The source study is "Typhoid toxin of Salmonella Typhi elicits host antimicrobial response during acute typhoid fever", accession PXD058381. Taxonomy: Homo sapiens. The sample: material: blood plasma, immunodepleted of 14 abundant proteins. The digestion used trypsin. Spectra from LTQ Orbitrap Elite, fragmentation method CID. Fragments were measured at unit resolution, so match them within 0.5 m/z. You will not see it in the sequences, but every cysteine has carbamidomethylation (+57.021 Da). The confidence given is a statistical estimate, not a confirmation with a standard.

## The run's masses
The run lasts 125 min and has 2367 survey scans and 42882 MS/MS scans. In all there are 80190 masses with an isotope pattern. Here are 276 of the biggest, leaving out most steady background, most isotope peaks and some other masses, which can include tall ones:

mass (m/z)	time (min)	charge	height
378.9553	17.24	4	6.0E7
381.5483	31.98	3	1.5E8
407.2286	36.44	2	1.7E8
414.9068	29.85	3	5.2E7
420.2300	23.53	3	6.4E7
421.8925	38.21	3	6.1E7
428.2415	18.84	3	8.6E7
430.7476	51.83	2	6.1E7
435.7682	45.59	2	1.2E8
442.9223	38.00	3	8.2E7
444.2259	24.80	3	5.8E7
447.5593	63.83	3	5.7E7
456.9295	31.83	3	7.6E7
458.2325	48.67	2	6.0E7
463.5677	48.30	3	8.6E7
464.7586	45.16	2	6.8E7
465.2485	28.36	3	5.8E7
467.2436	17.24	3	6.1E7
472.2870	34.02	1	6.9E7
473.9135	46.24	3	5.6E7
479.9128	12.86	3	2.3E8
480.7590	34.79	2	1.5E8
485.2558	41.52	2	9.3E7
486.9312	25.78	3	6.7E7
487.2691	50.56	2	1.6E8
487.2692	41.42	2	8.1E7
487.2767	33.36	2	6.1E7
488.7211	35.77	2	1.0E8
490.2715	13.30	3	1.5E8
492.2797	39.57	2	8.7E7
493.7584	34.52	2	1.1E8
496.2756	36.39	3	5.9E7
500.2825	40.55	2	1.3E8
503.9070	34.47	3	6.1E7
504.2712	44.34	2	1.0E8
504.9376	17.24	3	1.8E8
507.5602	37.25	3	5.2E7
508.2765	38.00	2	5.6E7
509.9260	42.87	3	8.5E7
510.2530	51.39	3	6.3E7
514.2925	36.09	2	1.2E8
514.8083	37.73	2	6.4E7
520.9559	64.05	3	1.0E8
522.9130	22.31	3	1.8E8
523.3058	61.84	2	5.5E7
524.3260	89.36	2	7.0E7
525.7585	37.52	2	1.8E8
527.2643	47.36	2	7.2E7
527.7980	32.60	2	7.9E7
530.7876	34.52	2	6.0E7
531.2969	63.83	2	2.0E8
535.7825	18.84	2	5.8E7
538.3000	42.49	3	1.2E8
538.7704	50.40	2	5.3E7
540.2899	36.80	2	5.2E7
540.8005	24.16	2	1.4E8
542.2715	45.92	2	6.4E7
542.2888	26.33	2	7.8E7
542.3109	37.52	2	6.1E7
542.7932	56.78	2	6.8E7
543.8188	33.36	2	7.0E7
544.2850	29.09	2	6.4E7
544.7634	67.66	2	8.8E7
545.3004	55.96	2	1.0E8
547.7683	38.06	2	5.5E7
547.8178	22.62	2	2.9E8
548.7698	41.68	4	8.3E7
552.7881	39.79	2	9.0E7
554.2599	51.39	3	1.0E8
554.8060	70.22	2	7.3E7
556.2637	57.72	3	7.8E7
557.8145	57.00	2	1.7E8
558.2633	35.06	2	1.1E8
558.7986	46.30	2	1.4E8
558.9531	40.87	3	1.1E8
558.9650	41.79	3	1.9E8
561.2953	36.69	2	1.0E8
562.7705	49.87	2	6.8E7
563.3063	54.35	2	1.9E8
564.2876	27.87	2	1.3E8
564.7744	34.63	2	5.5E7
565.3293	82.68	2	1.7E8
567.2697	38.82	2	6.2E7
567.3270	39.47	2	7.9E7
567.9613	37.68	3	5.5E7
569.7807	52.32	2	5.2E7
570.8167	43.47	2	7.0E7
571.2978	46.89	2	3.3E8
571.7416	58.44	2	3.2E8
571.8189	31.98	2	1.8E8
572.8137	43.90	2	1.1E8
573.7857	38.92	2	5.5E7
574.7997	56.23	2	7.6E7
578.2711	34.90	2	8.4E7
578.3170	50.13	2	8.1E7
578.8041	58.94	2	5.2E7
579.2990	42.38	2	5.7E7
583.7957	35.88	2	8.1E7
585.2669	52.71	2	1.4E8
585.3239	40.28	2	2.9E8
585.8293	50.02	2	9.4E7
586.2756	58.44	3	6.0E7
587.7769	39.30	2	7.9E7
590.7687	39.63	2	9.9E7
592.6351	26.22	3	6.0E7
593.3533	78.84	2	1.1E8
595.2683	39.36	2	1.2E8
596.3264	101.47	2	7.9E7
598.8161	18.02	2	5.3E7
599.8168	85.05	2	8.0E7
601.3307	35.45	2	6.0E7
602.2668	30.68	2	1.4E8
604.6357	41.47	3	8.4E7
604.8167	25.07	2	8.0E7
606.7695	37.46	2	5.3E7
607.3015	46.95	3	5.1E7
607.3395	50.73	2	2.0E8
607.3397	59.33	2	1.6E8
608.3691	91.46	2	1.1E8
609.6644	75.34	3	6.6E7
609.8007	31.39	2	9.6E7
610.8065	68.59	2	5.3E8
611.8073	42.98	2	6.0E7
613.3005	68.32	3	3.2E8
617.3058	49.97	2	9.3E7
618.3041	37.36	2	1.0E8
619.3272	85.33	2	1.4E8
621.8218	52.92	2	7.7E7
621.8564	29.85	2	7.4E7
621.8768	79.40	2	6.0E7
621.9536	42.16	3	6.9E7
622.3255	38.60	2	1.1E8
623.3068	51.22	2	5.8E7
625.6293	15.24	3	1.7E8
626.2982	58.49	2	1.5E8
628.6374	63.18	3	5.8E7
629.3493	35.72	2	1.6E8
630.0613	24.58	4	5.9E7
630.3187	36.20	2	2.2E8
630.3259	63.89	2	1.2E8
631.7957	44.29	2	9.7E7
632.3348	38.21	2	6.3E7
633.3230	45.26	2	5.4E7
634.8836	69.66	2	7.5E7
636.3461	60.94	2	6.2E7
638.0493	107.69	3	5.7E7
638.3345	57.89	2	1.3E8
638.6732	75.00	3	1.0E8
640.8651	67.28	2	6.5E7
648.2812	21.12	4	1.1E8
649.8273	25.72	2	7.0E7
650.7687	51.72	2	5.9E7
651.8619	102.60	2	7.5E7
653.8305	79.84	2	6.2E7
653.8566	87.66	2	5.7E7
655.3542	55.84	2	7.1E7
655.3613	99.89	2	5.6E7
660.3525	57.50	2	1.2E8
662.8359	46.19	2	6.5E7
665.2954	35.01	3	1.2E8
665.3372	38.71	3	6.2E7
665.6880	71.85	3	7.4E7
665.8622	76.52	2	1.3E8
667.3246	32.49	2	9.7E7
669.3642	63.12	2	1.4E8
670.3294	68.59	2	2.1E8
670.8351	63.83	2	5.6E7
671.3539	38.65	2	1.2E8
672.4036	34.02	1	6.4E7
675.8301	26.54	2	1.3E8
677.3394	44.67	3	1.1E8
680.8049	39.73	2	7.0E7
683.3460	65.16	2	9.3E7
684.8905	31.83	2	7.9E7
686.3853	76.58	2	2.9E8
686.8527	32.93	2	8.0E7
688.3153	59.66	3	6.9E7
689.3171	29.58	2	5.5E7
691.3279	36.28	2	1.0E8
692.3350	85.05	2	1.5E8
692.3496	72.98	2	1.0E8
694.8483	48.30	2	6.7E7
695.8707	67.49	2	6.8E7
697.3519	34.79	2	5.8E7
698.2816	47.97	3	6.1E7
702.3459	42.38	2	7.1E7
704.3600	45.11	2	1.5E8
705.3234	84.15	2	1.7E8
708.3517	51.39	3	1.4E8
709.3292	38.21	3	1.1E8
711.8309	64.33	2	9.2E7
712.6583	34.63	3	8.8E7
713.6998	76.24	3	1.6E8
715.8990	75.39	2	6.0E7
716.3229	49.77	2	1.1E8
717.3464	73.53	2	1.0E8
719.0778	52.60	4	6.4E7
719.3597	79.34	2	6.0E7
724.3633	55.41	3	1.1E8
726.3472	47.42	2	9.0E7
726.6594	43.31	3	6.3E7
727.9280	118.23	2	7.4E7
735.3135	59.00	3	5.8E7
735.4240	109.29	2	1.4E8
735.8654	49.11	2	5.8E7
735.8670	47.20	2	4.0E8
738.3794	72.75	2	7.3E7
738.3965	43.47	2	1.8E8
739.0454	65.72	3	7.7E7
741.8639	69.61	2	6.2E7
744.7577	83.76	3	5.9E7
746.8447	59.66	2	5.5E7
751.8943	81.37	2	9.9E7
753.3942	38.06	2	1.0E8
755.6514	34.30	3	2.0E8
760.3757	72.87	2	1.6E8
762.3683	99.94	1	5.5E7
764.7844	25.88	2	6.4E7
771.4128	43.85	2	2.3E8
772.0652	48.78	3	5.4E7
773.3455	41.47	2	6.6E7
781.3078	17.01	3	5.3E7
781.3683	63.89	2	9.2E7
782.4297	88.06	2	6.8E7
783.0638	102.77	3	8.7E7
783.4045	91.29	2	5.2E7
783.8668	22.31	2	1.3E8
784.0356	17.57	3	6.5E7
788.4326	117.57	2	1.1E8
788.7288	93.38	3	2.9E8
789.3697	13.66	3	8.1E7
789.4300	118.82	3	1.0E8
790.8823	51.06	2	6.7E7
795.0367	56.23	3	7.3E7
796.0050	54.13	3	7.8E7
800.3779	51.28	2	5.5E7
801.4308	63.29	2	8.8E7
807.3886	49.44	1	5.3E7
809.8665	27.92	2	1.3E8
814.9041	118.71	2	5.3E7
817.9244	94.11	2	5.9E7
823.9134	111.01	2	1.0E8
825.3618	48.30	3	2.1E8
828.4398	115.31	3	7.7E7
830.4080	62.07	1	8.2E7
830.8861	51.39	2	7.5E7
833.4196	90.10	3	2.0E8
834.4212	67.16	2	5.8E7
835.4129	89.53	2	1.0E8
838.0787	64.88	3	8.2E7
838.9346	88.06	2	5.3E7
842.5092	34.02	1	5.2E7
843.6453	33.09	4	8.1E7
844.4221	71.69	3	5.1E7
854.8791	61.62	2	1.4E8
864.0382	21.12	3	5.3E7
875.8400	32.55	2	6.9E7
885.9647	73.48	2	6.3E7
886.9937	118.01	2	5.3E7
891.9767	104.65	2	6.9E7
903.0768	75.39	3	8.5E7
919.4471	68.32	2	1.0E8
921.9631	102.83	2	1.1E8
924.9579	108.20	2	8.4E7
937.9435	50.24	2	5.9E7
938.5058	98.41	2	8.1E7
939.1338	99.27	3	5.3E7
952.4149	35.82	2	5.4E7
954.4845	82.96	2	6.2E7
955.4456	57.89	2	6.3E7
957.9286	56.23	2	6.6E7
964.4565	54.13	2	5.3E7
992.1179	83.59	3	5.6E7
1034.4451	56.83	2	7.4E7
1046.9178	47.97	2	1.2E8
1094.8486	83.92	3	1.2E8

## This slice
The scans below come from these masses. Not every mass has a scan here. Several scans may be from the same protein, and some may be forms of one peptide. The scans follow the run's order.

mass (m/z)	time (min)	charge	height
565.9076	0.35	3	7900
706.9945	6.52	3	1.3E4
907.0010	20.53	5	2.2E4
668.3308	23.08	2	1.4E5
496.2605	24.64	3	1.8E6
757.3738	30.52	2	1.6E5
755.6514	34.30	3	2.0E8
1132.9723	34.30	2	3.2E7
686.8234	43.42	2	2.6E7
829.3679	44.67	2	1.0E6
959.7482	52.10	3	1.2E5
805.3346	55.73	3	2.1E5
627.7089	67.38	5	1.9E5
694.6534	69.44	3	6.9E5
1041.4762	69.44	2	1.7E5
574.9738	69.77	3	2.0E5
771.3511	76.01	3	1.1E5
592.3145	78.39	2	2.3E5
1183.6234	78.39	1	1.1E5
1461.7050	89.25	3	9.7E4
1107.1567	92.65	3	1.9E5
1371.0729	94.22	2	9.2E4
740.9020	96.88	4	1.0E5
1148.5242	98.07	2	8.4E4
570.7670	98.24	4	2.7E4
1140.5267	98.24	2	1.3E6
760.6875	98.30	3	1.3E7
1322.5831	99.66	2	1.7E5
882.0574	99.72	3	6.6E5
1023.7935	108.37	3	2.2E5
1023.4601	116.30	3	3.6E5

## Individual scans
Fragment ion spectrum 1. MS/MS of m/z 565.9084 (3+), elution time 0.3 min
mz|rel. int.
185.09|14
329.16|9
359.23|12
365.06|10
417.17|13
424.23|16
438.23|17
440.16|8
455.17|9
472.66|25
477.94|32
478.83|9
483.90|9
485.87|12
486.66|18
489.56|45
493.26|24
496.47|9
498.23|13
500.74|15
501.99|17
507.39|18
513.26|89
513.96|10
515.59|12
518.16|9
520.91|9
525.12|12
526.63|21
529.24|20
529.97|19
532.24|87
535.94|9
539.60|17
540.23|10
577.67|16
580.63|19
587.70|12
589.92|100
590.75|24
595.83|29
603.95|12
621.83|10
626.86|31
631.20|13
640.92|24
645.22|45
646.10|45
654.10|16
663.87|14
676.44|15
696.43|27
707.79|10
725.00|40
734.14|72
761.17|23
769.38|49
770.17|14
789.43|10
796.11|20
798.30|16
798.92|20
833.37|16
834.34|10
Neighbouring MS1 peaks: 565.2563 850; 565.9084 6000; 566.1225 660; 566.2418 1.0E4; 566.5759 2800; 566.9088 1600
Hits:
  TGACQGCQHHTEGPR	firm, 99%
Source protein: Basement membrane-specific heparan sulfate proteoglycan core protein (HSPG2, P98160)
Peak assignments: 589.92 y10 2+; 513.26 y13 3+; 532.24 y14 3+; 734.14 y12 2+; 769.38 y13 2+; 489.56 y12 3+; 696.43 y6; 833.37 y7; 654.10 y11 2+; 500.74 b9 2+; 417.17 y7 2+; 834.34 y7 iso1; 518.16 b5; 329.16 y3

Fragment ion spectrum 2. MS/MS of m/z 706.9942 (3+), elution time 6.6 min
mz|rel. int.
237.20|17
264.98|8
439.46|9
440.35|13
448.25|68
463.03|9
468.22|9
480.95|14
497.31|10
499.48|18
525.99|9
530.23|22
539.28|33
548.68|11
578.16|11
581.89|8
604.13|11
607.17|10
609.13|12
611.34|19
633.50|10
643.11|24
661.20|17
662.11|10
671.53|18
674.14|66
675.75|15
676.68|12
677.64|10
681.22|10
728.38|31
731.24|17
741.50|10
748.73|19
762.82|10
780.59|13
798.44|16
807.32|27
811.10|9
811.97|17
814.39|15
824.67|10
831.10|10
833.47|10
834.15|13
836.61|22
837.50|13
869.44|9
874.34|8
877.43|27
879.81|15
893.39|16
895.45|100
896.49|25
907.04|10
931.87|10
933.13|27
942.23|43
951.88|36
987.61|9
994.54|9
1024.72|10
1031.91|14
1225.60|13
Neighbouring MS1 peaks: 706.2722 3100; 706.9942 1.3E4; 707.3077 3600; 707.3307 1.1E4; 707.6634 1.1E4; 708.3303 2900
Hits:
  VHENENIGTTEPGEHQEAK	firm, 99%
Source protein: SPARC-like protein 1 (SPARCL1, Q14515)
Peak assignments: 895.45 y8; 448.25 y8 2+; 674.14 y18 3+; 942.23 y17 2+; 951.88 b17 2+; 539.28 b10-H2O 2+; 877.43 y16 2+ or y8-H2O; 896.49 y8 iso1; 237.20 b2; 798.44 y7; 893.39 b8; 741.50 y6; 994.54 b9

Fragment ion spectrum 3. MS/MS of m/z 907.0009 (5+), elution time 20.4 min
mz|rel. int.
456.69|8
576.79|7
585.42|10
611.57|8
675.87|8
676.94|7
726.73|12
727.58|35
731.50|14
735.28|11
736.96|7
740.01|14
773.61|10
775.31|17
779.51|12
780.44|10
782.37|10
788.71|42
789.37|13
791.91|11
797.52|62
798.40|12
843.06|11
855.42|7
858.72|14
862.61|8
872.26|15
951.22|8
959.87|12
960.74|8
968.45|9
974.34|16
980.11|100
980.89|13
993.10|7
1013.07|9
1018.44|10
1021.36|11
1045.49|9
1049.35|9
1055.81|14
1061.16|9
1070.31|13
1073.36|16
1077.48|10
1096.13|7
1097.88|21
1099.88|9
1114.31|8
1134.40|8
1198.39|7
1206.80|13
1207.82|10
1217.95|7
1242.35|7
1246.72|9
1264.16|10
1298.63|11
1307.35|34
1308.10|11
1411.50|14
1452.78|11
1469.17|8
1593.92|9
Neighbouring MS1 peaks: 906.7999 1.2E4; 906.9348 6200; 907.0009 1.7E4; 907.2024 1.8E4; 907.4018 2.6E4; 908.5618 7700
Hits:
  HSQGLRDQGNQEQDPNISNGEEEEEKEPGEVGTHNDNQER isolated at M+1	tentative, 60%
  HSQGLRDQGNQEQDPNISN[+0.9840]GEEEEEKEPGEVGTHNDNQER	speculative, 20%
Source protein: SPARC-like protein 1 (SPARCL1, Q14515), if the peptide is right
Peak assignments (best match): 980.11 y26 3+; 797.52 b14 2+; 1307.35 y23 2+; 775.31 y6; 1411.50 b25 2+ or y25-H2O 2+; 740.01 b13 2+; 1070.31 y9; 1298.63 y11; 843.06 y22 3+; 1452.78 y13 or b39 3+; 1018.44 y27 3+; 585.42 y10 2+; 1061.16 y28 3+; 1469.17 y26 2+; 456.69 y7 2+; 611.57 b11 2+; 675.87 b12 2+; 1217.95 b22 2+

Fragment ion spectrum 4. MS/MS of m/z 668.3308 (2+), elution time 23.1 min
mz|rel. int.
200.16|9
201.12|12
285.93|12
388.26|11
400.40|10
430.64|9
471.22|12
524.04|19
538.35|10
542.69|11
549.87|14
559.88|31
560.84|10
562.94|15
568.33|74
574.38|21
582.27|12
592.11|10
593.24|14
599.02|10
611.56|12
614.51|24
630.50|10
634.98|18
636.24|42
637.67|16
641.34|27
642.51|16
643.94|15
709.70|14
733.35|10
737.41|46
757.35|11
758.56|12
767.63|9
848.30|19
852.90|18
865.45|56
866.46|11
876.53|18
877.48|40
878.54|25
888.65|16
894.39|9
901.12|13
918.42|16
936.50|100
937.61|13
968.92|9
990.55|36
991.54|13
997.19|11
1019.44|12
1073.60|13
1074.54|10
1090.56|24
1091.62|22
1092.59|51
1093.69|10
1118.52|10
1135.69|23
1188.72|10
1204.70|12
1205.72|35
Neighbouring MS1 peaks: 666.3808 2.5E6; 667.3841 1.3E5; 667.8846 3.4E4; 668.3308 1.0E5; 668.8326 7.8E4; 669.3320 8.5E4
Hits:
  AEAQAQYS[+27.9949]AAVAK	good, 90%
Source protein: Inter-alpha-trypsin inhibitor heavy chain H4 (ITIH4, Q14624)
Peak assignments: 936.50 y9; 568.33 y11 2+; 865.45 y8; 737.41 y7; 877.48 b8; 878.54 b8 iso1; 1090.56 a11; 1135.69 y11; 574.38 y6; 937.61 y9 iso1; 471.22 b5; 1019.44 b10; 201.12 b2; 582.27 b6-NH3; 388.26 y4; 866.46 y8 iso1; 1118.52 b11; 200.16 y2-H2O

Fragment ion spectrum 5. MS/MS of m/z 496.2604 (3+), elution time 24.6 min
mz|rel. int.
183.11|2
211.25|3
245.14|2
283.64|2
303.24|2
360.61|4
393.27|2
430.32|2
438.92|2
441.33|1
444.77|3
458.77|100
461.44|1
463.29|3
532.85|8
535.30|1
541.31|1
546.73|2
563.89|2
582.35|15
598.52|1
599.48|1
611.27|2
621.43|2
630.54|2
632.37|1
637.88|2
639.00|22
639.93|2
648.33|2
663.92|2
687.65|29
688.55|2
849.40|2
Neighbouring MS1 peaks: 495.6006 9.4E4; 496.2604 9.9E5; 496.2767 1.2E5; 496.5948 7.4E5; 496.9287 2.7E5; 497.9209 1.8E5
Hits:
  EETVEVIRNNGAR	tentative, 60%
Source protein: Bromodomain adjacent to zinc finger domain protein 1A (BAZ1A, Q9NRL2), if the peptide is right
Peak assignments: 687.65 y6 or b6; 360.61 b3; 621.43 b11 2+; 303.24 y3

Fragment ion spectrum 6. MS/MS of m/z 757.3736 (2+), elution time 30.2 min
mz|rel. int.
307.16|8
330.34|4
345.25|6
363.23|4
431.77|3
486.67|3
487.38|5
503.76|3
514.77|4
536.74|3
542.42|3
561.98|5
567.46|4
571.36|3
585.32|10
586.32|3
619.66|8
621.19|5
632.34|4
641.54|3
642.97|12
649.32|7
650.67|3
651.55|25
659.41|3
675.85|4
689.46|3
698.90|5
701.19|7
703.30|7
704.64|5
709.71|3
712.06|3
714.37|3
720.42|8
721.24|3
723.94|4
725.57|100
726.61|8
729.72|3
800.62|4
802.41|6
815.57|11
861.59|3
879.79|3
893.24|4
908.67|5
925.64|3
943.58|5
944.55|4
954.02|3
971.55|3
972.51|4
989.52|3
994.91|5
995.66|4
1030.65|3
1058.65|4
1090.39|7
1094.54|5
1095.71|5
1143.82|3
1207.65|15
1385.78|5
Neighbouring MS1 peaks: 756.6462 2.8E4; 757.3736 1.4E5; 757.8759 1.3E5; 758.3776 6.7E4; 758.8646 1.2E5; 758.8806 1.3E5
Hits:
  LVDQDKTM[+15.9949]FICK	firm, 99%
Source protein: Complement factor I (CFI, P05156)
Peak assignments: 651.55 y10 2+; 1207.65 b10; 815.57 y6; 307.16 y2; 1094.54 b9; 943.58 y7; 567.46 y4; 1058.65 y8; 571.36 b5; 714.37 y5

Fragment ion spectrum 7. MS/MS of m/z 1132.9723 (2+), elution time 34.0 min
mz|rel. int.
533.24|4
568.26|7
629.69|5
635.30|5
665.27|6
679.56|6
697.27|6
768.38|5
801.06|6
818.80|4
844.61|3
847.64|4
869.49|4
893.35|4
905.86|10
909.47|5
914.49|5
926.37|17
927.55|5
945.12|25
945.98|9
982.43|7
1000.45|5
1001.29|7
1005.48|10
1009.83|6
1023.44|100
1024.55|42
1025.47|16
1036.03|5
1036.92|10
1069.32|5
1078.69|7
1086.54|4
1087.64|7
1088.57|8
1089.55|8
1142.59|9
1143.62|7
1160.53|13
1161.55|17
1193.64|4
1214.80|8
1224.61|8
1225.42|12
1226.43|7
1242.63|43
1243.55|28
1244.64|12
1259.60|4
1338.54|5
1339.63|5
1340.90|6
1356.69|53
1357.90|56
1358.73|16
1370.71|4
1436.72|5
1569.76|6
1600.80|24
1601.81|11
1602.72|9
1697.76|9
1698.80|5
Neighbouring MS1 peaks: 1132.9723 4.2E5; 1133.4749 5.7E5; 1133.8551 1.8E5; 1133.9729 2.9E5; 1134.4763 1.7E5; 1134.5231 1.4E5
Hits:
  SCESNSPFPVHPGTAECCTK	firm, 99%
Source protein: Vitamin D-binding protein (GC, P02774)
Peak assignments: 1023.44 y9; 1356.69 y12; 1242.63 b11; 1024.55 y9 iso1; 1243.55 b11 iso1; 945.12 y17 2+; 1600.80 y14; 926.37 y8; 1160.53 y10; 1601.81 y14 iso1; 1005.48 y9-H2O; 1142.59 y10-H2O; 1697.76 b16; 1088.57 b10-NH3; 1224.61 b11-H2O; 1143.62 y10-H2O iso1; 568.26 y4; 801.06 y14 2+; 697.27 y5; 665.27 b6; 1698.80 b16 iso1; 1338.54 y12-H2O; 768.38 y6; 927.55 y8 iso1; 869.49 y7; 1259.60 y11; 844.61 y15 2+

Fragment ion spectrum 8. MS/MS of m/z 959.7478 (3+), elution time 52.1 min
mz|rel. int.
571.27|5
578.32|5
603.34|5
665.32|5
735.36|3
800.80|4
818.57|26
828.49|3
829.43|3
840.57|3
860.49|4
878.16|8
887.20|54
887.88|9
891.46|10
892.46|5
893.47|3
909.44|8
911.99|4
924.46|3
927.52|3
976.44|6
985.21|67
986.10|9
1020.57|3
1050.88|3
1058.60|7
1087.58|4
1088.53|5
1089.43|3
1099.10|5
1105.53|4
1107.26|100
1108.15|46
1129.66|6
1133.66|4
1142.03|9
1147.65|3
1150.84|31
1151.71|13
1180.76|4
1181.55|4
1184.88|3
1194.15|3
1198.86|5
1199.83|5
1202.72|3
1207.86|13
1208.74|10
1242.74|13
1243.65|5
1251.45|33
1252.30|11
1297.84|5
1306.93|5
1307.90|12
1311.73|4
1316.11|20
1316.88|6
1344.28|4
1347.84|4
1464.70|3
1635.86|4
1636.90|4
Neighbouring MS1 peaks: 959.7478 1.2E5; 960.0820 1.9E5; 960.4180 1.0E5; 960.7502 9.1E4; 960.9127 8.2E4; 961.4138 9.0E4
Compared with scan 7, this peptide measures about 612.29 Da heavier. Recurring here: scan 7's b6. Moved by the same mass, divided by the ion's charge: scan 7's y9 to 1635.86 (y14 here), y14 2+ to 1107.26 (y19 2+ here), y15 2+ to 1150.84 (y20 2+ here), y17 2+ to 1251.45 (y22 2+ here).
Hits:
  SCESNSPFPVHPGTAECCT[+27.9949]KEGLER	fair, 70%
  SCESNSPFPVHPGTAECCTK[+27.9949]EGLER	speculative, 15%
Source protein: Vitamin D-binding protein (GC, P02774)
Peak assignments (best match): 1107.26 y19 2+; 985.21 y17 2+; 887.20 y15 2+; 1251.45 y22 2+; 1150.84 y20 2+; 818.57 y14 2+; 1207.86 y21 2+; 891.46 b8-H2O; 909.44 b8; 1058.60 y18 2+; 1088.53 b10-NH3; 665.32 b6; 892.46 b8-H2O iso1; 603.34 y5; 578.32 b5; 1635.86 y14; 860.49 y7; 1636.90 y14 iso1; 1105.53 b10; 1089.43 b10-NH3 iso1; 1020.57 y8; 1202.72 b21 2+

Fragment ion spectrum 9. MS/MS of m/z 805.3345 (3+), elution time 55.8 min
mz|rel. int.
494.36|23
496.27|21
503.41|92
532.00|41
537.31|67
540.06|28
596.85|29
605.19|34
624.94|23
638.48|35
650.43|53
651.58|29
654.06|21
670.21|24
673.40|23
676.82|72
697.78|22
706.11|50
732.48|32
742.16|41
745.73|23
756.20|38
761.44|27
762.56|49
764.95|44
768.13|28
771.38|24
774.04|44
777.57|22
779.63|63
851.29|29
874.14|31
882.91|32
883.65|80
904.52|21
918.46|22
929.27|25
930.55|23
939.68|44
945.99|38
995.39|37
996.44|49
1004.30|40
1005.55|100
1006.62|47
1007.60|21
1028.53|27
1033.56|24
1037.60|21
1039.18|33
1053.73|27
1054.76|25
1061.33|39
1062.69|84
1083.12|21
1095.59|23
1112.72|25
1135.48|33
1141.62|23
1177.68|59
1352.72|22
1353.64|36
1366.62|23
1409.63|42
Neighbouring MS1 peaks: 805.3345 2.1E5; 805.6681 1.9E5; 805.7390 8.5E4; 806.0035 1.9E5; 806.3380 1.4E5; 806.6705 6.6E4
Hits:
  [+27.9949]-ATFGCHDGYSLDGPEEIECTK	fair, 80%
  AT[+27.9949]FGCHDGYSLDGPEEIECTK	speculative, 5%
Source protein: Beta-2-glycoprotein 1 (APOH, P02749)
Peak assignments (best match): 1005.55 y8; 1062.69 y9; 676.82 b12 2+; 537.31 y4; 779.63 y6; 1177.68 y10; 650.43 y5; 1006.62 y8 iso1; 939.68 b17 2+; 1409.63 b13; 532.00 y9 2+; 1004.30 b18 2+; 882.91 b16 2+; 651.58 y5 iso1; 761.44 y6-H2O; 930.55 b17-H2O 2+; 1352.72 b12; 1037.60 b9

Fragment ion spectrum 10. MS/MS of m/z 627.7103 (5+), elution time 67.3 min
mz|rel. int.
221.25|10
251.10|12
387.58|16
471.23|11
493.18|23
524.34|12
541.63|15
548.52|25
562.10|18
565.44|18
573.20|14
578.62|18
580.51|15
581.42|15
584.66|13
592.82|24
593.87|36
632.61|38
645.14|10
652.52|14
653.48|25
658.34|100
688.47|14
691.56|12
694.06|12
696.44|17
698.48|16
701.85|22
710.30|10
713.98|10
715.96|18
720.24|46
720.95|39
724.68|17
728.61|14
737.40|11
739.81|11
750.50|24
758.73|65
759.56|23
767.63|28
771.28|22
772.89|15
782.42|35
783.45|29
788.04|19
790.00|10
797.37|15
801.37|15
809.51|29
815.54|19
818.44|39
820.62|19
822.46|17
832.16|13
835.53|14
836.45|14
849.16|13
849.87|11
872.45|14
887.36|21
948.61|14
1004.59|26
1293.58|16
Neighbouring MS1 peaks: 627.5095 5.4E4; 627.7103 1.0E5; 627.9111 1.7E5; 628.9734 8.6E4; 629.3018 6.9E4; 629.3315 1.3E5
Hits:
  VSEADSSNADWVTKQLNEINYEDHKLK isolated at M+1	tentative, 55%
Source protein: Complement factor B (CFB, P00751), if the peptide is right
Peak assignments: 658.34 y16 3+ or b7-H2O; 758.73 y18 3+ or y12 2+; 720.24 y17 3+; 782.42 y19 3+; 701.85 y11 2+; 822.46 y13 2+; 580.51 y9 2+

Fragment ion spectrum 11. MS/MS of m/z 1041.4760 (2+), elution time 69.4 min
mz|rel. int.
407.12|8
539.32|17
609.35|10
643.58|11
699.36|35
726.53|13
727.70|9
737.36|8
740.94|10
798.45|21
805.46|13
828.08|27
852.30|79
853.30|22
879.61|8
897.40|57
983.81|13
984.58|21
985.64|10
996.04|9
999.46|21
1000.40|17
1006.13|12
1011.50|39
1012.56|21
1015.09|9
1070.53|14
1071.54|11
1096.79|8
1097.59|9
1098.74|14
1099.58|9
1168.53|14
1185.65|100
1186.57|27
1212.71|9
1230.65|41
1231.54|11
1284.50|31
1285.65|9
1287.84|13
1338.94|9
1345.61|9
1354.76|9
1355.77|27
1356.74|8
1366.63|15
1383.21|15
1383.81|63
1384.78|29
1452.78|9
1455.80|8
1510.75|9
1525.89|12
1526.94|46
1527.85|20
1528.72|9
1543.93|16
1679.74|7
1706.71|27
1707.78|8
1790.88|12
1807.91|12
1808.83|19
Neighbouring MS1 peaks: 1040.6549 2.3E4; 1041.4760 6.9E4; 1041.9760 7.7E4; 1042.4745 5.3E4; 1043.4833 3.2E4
Hits:
  RTMGYQDFADVVCYTQK	firm, 99%
Source protein: Complement factor I (CFI, P05156)
Peak assignments: 1185.65 b10; 852.30 b7; 1383.81 b12; 897.40 y7; 1230.65 y10; 699.36 y5; 1284.50 b11; 1384.78 b12 iso1; 1706.71 b14; 1186.57 b10 iso1; 853.30 b7 iso1; 999.46 b8; 798.45 y6; 539.32 y4; 1543.93 b13; 1366.63 b12-NH3; 1070.53 b9; 1168.53 b10-NH3; 1790.88 b15-NH3; 1807.91 b15; 1231.54 y10 iso1; 1071.54 b9 iso1; 609.35 b5; 1285.65 b11 iso1; 1345.61 y11; 1212.71 y10-H2O; 737.36 b6; 1707.78 b14 iso1; 1455.80 y12-H2O

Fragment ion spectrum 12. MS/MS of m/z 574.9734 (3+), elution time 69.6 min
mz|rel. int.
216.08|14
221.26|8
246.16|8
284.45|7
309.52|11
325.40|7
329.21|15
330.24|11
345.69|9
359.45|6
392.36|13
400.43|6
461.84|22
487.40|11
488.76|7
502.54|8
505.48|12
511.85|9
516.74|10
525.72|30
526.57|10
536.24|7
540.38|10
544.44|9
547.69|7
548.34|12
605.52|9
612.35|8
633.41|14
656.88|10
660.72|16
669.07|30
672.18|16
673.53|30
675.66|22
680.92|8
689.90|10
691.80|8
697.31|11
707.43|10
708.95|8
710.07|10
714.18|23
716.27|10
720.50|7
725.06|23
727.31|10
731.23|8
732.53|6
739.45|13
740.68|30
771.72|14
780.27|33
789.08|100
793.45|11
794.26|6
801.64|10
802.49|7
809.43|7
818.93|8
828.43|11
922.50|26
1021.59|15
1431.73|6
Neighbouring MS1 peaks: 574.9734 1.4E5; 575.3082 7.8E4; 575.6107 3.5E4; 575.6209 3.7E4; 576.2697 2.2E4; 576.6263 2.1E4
Hits:
  [+27.9949]-KFPSGTFEQVSQLVK	fair, 75%
  KFPS[+27.9949]GTFEQVSQLVK	speculative, 10%
Source protein: Vitamin D-binding protein (GC, P02774)
Peak assignments (best match): 789.08 b14 2+; 780.27 b14-H2O 2+; 673.53 y6; 525.72 b9 2+; 922.50 b8; 461.84 b8 2+; 392.36 y7-H2O 2+; 739.45 b13 2+; 793.45 b7; 487.40 y4; 801.64 y7; 246.16 y2; 359.45 y3; 794.26 b7 iso1

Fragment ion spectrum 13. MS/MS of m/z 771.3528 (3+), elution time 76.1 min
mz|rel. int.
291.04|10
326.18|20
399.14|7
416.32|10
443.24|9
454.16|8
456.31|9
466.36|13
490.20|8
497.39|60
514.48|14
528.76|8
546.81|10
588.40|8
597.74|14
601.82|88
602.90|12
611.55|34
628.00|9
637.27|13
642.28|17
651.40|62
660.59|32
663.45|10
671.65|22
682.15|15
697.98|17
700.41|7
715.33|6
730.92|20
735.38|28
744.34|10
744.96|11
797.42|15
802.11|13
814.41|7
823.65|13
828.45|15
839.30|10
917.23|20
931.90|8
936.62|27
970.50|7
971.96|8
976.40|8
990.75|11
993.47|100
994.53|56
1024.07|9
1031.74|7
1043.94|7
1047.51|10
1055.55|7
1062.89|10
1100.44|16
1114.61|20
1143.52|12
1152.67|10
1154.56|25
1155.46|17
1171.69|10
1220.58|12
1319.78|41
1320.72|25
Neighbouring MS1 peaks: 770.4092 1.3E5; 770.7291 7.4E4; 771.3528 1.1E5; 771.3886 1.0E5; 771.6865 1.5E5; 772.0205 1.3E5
Hits:
  DSFHLDEQFTVPVEM[+31.9898]MQAR	speculative, 25%
  DSFHLDEQFTVPVEMM[+31.9898]QAR	speculative, 10%
Source protein: Alpha-2-antiplasmin (SERPINF2, P08697), if the peptide is right
Peak assignments (best match): 993.47 y8; 601.82 b10-H2O 2+; 651.40 b11-H2O 2+ or y5-NH3; 497.39 y8 2+; 994.53 y8 iso1; 1319.78 b11; 660.59 b11 2+; 1320.72 b11 iso1; 797.42 y6; 597.74 y10 2+; 1220.58 b10; 546.81 y9 2+; 976.40 y8-NH3; 399.14 y6 2+; 1055.55 y17 2+; 715.33 b6

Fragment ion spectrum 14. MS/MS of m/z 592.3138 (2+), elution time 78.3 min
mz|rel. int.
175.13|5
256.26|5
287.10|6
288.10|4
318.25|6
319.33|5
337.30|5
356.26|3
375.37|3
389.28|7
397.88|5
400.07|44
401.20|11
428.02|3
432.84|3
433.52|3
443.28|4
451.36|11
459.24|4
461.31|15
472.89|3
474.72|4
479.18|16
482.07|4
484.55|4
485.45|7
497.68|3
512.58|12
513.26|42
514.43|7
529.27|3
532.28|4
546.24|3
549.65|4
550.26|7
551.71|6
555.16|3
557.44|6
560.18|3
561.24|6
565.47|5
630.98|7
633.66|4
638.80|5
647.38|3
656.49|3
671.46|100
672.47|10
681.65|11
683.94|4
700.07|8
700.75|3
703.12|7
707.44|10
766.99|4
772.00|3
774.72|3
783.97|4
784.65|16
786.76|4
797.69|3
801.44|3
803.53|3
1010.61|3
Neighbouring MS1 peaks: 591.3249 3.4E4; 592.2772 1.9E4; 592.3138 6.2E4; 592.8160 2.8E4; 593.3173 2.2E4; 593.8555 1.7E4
Hits:
  [+27.9949]-EELLPAQDIK	good, 90%
Source protein: Complement factor B (CFB, P00751)
Peak assignments: 671.46 y6; 400.07 b3; 513.26 b4; 784.65 y7; 401.20 b3 iso1; 681.65 b6; 672.47 y6 iso1; 514.43 b4 iso1; 287.10 b2; 375.37 y3

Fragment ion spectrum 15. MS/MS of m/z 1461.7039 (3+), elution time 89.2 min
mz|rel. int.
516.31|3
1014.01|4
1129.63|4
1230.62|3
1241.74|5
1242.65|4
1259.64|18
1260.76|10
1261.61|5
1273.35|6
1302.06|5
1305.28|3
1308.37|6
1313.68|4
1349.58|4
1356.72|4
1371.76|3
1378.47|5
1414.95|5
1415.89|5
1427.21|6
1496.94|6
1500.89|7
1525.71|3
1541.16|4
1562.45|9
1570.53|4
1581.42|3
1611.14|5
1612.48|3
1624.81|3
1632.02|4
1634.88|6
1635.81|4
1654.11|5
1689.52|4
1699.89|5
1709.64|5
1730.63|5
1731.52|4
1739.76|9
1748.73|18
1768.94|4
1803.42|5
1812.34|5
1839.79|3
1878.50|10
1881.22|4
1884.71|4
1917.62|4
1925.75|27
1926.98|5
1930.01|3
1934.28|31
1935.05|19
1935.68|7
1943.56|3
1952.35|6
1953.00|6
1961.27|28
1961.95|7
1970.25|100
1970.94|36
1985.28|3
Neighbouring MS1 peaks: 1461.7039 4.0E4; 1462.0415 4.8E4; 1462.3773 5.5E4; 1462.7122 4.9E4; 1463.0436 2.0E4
Hits:
  EKESQDKTLSLPELEQ[+0.9840]QQEQQQEQQQEQVQMLAPLES	speculative, 15%
  EKESQDKTLSLPELEQQ[+0.9840]QEQQQEQQQEQVQMLAPLES	speculative, 15%
  EKESQDKTLSLPELEQQQ[+0.9840]EQQQEQQQEQVQMLAPLES	speculative, 10%
  EKESQDKTLSLPELEQQQEQ[+0.9840]QQEQQQEQVQMLAPLES	speculative, 10%
Source protein: Apolipoprotein A-IV (APOA4, P06727), if the peptide is right
Peak assignments (best match): 1970.25 b33 2+; 1934.28 b32 2+; 1961.27 b33-H2O 2+ or b33-NH3 2+; 1925.75 b32-H2O 2+; 1748.73 b29 2+; 1259.64 b11; 1260.76 b11 iso1; 1500.89 y13; 1634.88 b27 2+; 1241.74 b11-H2O; 1812.34 b30 2+; 1699.89 a15; 1356.72 b12; 1570.53 b26 2+; 1129.63 b10-NH3; 1839.79 b16-NH3; 516.31 y5

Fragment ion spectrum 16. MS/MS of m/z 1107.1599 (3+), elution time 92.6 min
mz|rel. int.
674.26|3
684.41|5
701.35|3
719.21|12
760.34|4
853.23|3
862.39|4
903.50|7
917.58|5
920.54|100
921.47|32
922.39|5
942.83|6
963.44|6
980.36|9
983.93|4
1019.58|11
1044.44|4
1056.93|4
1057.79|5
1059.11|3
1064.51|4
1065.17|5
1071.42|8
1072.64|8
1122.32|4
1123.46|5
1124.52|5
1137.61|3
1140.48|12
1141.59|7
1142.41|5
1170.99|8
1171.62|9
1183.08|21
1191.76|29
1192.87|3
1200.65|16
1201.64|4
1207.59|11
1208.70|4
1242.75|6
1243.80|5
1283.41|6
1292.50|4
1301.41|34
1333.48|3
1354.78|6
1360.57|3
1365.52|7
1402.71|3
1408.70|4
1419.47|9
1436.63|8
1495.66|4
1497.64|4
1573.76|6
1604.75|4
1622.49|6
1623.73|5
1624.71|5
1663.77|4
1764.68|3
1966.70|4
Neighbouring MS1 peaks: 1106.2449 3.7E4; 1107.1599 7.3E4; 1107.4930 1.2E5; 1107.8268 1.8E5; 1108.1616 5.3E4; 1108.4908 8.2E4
Hits:
  FNNEDVCTCPQASVSQQFTSVPWNSFNR	good, 90%
Source protein: Dopamine beta-hydroxylase (DBH, P09172)
Peak assignments: 920.54 y7; 1301.41 y22 2+; 921.47 y7 iso1; 1191.76 b21-H2O 2+; 1200.65 b21 2+; 1140.48 b9; 719.21 b6; 1019.58 y8; 1207.59 y10; 980.36 b8; 1419.47 b12-NH3; 1436.63 b12; 1170.99 y20 2+; 1365.52 b11; 903.50 y7-NH3; 1141.59 b9 iso1; 963.44 b8-NH3; 1354.78 y11; 1123.46 b9-NH3; 862.39 b7-NH3; 1056.93 b18 2+; 1208.70 y10 iso1; 1604.75 b14-H2O; 1495.66 a13; 701.35 b6-H2O

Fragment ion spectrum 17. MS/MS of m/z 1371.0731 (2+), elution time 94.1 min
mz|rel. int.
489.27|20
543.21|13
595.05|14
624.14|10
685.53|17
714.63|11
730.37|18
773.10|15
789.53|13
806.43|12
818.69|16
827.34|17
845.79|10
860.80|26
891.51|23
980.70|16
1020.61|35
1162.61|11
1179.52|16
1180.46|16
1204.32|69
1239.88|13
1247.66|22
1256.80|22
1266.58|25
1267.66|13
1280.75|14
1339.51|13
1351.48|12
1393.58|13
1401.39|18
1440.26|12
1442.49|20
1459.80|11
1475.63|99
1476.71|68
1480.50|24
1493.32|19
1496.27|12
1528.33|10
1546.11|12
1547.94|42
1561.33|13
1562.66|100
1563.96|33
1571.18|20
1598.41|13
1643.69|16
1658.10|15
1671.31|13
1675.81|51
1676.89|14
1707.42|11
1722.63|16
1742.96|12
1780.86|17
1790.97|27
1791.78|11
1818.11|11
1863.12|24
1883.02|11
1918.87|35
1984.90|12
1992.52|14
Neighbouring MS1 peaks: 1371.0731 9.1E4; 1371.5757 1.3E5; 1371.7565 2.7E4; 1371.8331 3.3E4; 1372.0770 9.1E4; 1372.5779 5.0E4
Hits:
  CSSPEVYGADISPNMLCAGYFDCK	good, 90%
Source protein: Hepatocyte growth factor activator serine protease (HGFAC, Q04756)
Peak assignments: 1562.66 y13; 1475.63 y12; 1204.32 y21 2+; 1476.71 y12 iso1; 1675.81 y14; 1918.87 y17; 1020.61 y8; 1266.58 b12; 1179.52 b11; 1676.89 y14 iso1; 789.53 y6; 1267.66 b12 iso1; 543.21 b5-H2O

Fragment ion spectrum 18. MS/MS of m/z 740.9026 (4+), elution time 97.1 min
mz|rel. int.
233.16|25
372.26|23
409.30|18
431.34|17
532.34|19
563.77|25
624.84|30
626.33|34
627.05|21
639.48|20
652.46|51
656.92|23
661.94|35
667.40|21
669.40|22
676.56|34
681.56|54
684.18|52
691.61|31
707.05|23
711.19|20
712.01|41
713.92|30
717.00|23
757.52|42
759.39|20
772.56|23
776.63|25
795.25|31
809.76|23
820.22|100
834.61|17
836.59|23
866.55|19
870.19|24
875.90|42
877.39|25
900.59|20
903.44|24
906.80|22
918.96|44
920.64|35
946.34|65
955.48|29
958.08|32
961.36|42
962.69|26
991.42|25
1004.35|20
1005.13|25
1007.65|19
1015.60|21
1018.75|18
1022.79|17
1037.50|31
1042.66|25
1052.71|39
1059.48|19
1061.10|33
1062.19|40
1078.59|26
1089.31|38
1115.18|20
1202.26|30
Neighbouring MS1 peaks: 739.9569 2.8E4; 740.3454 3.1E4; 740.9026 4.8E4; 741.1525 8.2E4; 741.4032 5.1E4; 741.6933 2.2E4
Hits: none found

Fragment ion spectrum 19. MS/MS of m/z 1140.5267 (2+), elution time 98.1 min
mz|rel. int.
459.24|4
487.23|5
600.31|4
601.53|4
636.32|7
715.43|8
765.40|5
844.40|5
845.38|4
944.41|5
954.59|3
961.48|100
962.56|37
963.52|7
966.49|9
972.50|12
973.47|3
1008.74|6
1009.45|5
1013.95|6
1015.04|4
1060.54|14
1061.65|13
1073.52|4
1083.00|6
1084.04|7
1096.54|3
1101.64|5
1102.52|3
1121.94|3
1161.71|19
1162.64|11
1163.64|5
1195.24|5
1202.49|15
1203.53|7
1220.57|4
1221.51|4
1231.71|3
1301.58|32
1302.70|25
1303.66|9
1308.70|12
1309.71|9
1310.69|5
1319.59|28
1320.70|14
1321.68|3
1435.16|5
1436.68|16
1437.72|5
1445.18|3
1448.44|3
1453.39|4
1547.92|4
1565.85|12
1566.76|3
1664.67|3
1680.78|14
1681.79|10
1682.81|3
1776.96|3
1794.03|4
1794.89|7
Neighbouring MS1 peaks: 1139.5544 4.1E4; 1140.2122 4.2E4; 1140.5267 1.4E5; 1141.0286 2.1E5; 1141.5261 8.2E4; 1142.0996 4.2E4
Hits:
  DSFHLDEQFTVPVEMMQAR	firm, 99%
Source protein: Alpha-2-antiplasmin (SERPINF2, P08697)
Peak assignments: 961.48 y8; 962.56 y8 iso1; 1301.58 b11-H2O; 1319.59 b11; 1302.70 b11-H2O iso1; 1161.71 y10; 1436.68 y12; 1202.49 b10-H2O; 1060.54 y9; 1320.70 b11 iso1; 1680.78 y14; 1565.85 y13; 972.50 b8; 1308.70 y11; 1162.64 y10 iso1; 1681.79 y14 iso1; 1309.71 y11 iso1; 715.43 b6; 636.32 y5; 1083.00 y18 2+; 765.40 y6; 844.40 b7; 1101.64 b9-H2O; 1437.72 y12 iso1; 1794.03 y15; 459.24 a4; 600.31 b5; 1220.57 b10; 1566.76 y13 iso1; 973.47 b8 iso1

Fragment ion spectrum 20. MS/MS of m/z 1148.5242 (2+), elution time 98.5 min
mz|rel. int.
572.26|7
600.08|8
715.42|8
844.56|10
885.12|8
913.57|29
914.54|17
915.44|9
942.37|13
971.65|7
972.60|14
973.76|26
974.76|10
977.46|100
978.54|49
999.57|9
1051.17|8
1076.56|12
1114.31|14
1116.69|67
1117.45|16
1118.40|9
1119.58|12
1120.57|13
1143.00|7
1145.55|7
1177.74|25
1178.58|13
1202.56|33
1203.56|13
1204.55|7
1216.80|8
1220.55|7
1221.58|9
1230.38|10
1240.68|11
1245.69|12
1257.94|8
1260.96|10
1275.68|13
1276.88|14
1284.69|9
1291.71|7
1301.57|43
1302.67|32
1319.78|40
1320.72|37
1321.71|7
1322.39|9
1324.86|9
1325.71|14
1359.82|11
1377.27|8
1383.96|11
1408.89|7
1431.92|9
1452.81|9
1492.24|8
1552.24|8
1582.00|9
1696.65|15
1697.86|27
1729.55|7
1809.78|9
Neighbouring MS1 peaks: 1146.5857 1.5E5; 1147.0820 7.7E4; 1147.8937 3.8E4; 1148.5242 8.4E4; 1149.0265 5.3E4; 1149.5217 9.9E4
Against scan 19, the neutral mass is about 16.00 Da heavier. The peaks in common include scan 19's b6, b7, b8, b10 and b11. Moved by the same mass: scan 19's y8 to 977.46, y9 to 1076.56, y10 to 1177.74, y11 to 1324.86, y12 to 1452.81.
Hits:
  DSFHLDEQFTVPVEM[+15.9949]MQAR	tentative, 60%
  DSFHLDEQFTVPVEMM[+15.9949]QAR	tentative, 40%
Source protein: Alpha-2-antiplasmin (SERPINF2, P08697)
Peak assignments (best match): 977.46 y8; 978.54 y8 iso1; 1301.57 b11-H2O; 1319.78 b11; 1320.72 b11 iso1; 1202.56 b10-H2O; 1302.67 b11-H2O iso1; 1177.74 y10; 1696.65 y14; 972.60 b8; 1178.58 y10 iso1; 1076.56 y9; 1119.58 b9; 844.56 b7; 1809.78 y15; 1324.86 y11; 1452.81 y12; 1582.00 y13; 715.42 b6; 1291.71 a11; 572.26 a5; 1220.55 b10

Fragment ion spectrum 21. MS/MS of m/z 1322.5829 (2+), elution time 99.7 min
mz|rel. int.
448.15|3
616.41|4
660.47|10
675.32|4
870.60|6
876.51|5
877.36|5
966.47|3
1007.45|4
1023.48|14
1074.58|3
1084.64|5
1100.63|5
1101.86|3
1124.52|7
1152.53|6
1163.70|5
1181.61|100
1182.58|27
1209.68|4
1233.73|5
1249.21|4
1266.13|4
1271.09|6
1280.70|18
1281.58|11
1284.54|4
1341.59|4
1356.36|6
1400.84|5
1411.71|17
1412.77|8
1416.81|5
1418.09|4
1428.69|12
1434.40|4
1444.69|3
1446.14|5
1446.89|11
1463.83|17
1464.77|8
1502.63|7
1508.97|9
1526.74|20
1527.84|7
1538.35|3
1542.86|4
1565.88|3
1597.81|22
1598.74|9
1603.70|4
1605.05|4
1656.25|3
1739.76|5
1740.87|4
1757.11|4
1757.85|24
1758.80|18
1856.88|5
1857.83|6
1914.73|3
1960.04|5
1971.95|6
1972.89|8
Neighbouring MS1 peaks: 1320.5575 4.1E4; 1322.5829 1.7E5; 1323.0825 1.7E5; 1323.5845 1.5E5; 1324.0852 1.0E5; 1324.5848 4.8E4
Hits:
  LLNNW[+31.9898]DVCADMVGTFTDTEDPAK	good, 85%
Source protein: Retinol-binding protein 4 (RBP4, P02753)
Peak assignments: 1181.61 y11; 1182.58 y11 iso1; 1757.85 y16; 1597.81 y15; 1526.74 y14; 1758.80 y16 iso1; 1280.70 y12; 1411.71 y13; 1463.83 b12; 1023.48 y9; 1281.58 y12 iso1; 660.47 y6; 1598.74 y15 iso1; 1464.77 b12 iso1; 1412.77 y13 iso1; 1972.89 y18 iso1; 1527.84 y14 iso1; 1124.52 y10; 1971.95 y18; 1857.83 y17 iso1; 1152.53 y20 2+; 876.51 y8; 1100.63 b9-H2O; 1856.88 y17; 1163.70 y11-H2O; 1739.76 y16-H2O; 1233.73 b10; 1266.13 y22 2+; 1603.70 b14-H2O; 1209.68 y21 2+

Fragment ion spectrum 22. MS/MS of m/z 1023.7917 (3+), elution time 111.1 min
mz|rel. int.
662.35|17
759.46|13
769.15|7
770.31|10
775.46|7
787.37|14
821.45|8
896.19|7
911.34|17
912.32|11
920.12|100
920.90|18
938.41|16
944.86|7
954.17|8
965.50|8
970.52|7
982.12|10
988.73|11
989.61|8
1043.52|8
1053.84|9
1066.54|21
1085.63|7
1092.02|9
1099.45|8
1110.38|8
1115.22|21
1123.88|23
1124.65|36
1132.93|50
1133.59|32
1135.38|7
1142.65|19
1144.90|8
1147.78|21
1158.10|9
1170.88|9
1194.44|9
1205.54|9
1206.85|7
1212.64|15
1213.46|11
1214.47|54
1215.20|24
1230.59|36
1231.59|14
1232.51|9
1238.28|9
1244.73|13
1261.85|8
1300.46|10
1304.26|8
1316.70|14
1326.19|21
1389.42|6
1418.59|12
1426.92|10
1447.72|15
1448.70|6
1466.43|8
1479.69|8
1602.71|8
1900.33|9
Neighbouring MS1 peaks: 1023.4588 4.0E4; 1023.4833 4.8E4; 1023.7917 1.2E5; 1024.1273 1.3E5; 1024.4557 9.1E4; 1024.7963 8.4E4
Hits:
  YTTFEYPN[+0.9840]TISFSCNTGFYLNGADSAK	tentative, 45%
  YTTFEYPNTISFSCN[+0.9840]TGFYLNGADSAK	speculative, 25%
Source protein: Beta-2-glycoprotein 1 (APOH, P02749), if the peptide is right
Peak assignments (best match): 920.12 y17 2+; 1214.47 y22 2+; 1132.93 y21 2+; 1066.54 b18 2+; 1142.65 y11; 662.35 y7; 938.41 y9; 1447.72 b12-H2O; 787.37 b6-H2O; 1316.70 b23-H2O 2+; 759.46 y14 2+; 1426.92 b25 2+; 1300.46 b11-H2O; 1205.54 y22-H2O 2+; 1261.85 b21 2+; 775.46 y8; 1085.63 y10

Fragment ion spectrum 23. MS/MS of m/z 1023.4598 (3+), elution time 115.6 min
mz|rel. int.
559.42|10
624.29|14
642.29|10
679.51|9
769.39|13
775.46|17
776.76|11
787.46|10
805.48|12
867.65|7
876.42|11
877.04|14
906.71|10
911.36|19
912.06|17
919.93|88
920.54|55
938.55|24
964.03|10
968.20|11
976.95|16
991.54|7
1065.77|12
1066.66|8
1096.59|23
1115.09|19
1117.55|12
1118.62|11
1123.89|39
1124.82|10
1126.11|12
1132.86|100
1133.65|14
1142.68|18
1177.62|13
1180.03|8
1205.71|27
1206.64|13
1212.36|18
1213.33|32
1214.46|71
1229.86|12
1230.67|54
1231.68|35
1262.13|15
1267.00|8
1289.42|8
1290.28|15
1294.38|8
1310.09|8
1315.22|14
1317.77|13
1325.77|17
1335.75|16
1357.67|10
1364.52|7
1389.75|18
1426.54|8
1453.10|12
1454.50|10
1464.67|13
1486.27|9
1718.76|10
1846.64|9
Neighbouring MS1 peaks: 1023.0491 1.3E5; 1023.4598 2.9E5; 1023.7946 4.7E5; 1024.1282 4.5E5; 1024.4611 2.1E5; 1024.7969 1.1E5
Hits:
  YTTFEYPNTISFSCNTGFYLNGADSAK	good, 90%
Source protein: Beta-2-glycoprotein 1 (APOH, P02749)
Peak assignments: 1132.86 y21 2+; 919.93 y17 2+; 1214.46 y22 2+; 1230.67 b10; 1123.89 y21-H2O 2+; 1231.68 b10 iso1; 938.55 y9; 1142.68 y11; 775.46 y8; 624.29 b5-H2O; 1317.77 b11; 1464.67 b12; 1117.55 b9; 805.48 b6; 776.76 b13 2+; 876.42 y16 2+; 787.46 b6-H2O; 642.29 b5; 964.03 b16 2+; 1357.67 y13; 679.51 y13 2+; 1426.54 b25 2+; 867.65 y16-H2O 2+

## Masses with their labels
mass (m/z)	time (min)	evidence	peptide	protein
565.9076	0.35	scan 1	TGACQGCQHHTEGPR	HSPG2
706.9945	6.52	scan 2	VHENENIGTTEPGEHQEAK	SPARCL1
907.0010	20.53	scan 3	HSQGLRDQGNQEQDPNISNGEEEEEKEPGEVGTHNDNQER isolated at M+1 (uncertain)	SPARCL1, if the peptide is right
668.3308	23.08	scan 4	AEAQAQYS[+27.9949]AAVAK	ITIH4
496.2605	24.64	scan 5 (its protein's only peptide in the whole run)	EETVEVIRNNGAR (uncertain)	BAZ1A, if the peptide is right (rests on one peptide)
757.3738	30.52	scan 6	LVDQDKTM[+15.9949]FICK	CFI
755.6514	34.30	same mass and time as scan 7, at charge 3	SCESNSPFPVHPGTAECCTK	GC
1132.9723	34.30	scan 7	SCESNSPFPVHPGTAECCTK	GC
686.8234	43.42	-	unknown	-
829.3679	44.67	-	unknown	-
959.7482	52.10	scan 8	SCESNSPFPVHPGTAECCT[+27.9949]KEGLER (site uncertain)	GC
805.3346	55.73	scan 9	[+27.9949]-ATFGCHDGYSLDGPEEIECTK (site uncertain)	APOH
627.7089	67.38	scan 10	VSEADSSNADWVTKQLNEINYEDHKLK isolated at M+1 (uncertain)	CFB, if the peptide is right
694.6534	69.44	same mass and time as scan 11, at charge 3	RTMGYQDFADVVCYTQK	CFI
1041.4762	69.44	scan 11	RTMGYQDFADVVCYTQK	CFI
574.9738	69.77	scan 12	[+27.9949]-KFPSGTFEQVSQLVK (site uncertain)	GC
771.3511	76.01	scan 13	DSFHLDEQFTVPVEM[+31.9898]MQAR (only a guess)	SERPINF2, if the peptide is right
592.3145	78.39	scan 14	[+27.9949]-EELLPAQDIK	CFB
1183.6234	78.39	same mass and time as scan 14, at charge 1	[+27.9949]-EELLPAQDIK	CFB
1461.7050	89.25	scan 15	EKESQDKTLSLPELEQ[+0.9840]QQEQQQEQQQEQVQMLAPLES (only a guess)	APOA4, if the peptide is right
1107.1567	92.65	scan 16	FNNEDVCTCPQASVSQQFTSVPWNSFNR	DBH
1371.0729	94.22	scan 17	CSSPEVYGADISPNMLCAGYFDCK	HGFAC
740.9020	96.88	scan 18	unknown	-
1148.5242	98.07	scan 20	DSFHLDEQFTVPVEM[+15.9949]MQAR (site uncertain)	SERPINF2
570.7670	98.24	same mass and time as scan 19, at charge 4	DSFHLDEQFTVPVEMMQAR	SERPINF2
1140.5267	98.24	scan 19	DSFHLDEQFTVPVEMMQAR	SERPINF2
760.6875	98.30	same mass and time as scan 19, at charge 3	DSFHLDEQFTVPVEMMQAR	SERPINF2
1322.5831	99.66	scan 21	LLNNW[+31.9898]DVCADMVGTFTDTEDPAK	RBP4
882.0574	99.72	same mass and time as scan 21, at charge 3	LLNNW[+31.9898]DVCADMVGTFTDTEDPAK	RBP4
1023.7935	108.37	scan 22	YTTFEYPN[+0.9840]TISFSCNTGFYLNGADSAK (only a guess)	APOH, if the peptide is right
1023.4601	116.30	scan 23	YTTFEYPNTISFSCNTGFYLNGADSAK	APOH

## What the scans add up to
- Scans 6 and 11: 2 peptides of Complement factor I (CFI, P05156). These scans cover residues 131-142 and 202-218 of its 583 residues.
- Scans 7, 8 and 12: 3 peptides of Vitamin D-binding protein (GC, P02774). These scans cover residues 51-65 and 95-119 of its 474 residues.
- Scans 9 and 23: 2 peptides of Beta-2-glycoprotein 1 (APOH, P02749). These scans cover residues 97-123 and 230-250 of its 345 residues. Scan 22 may belong here too.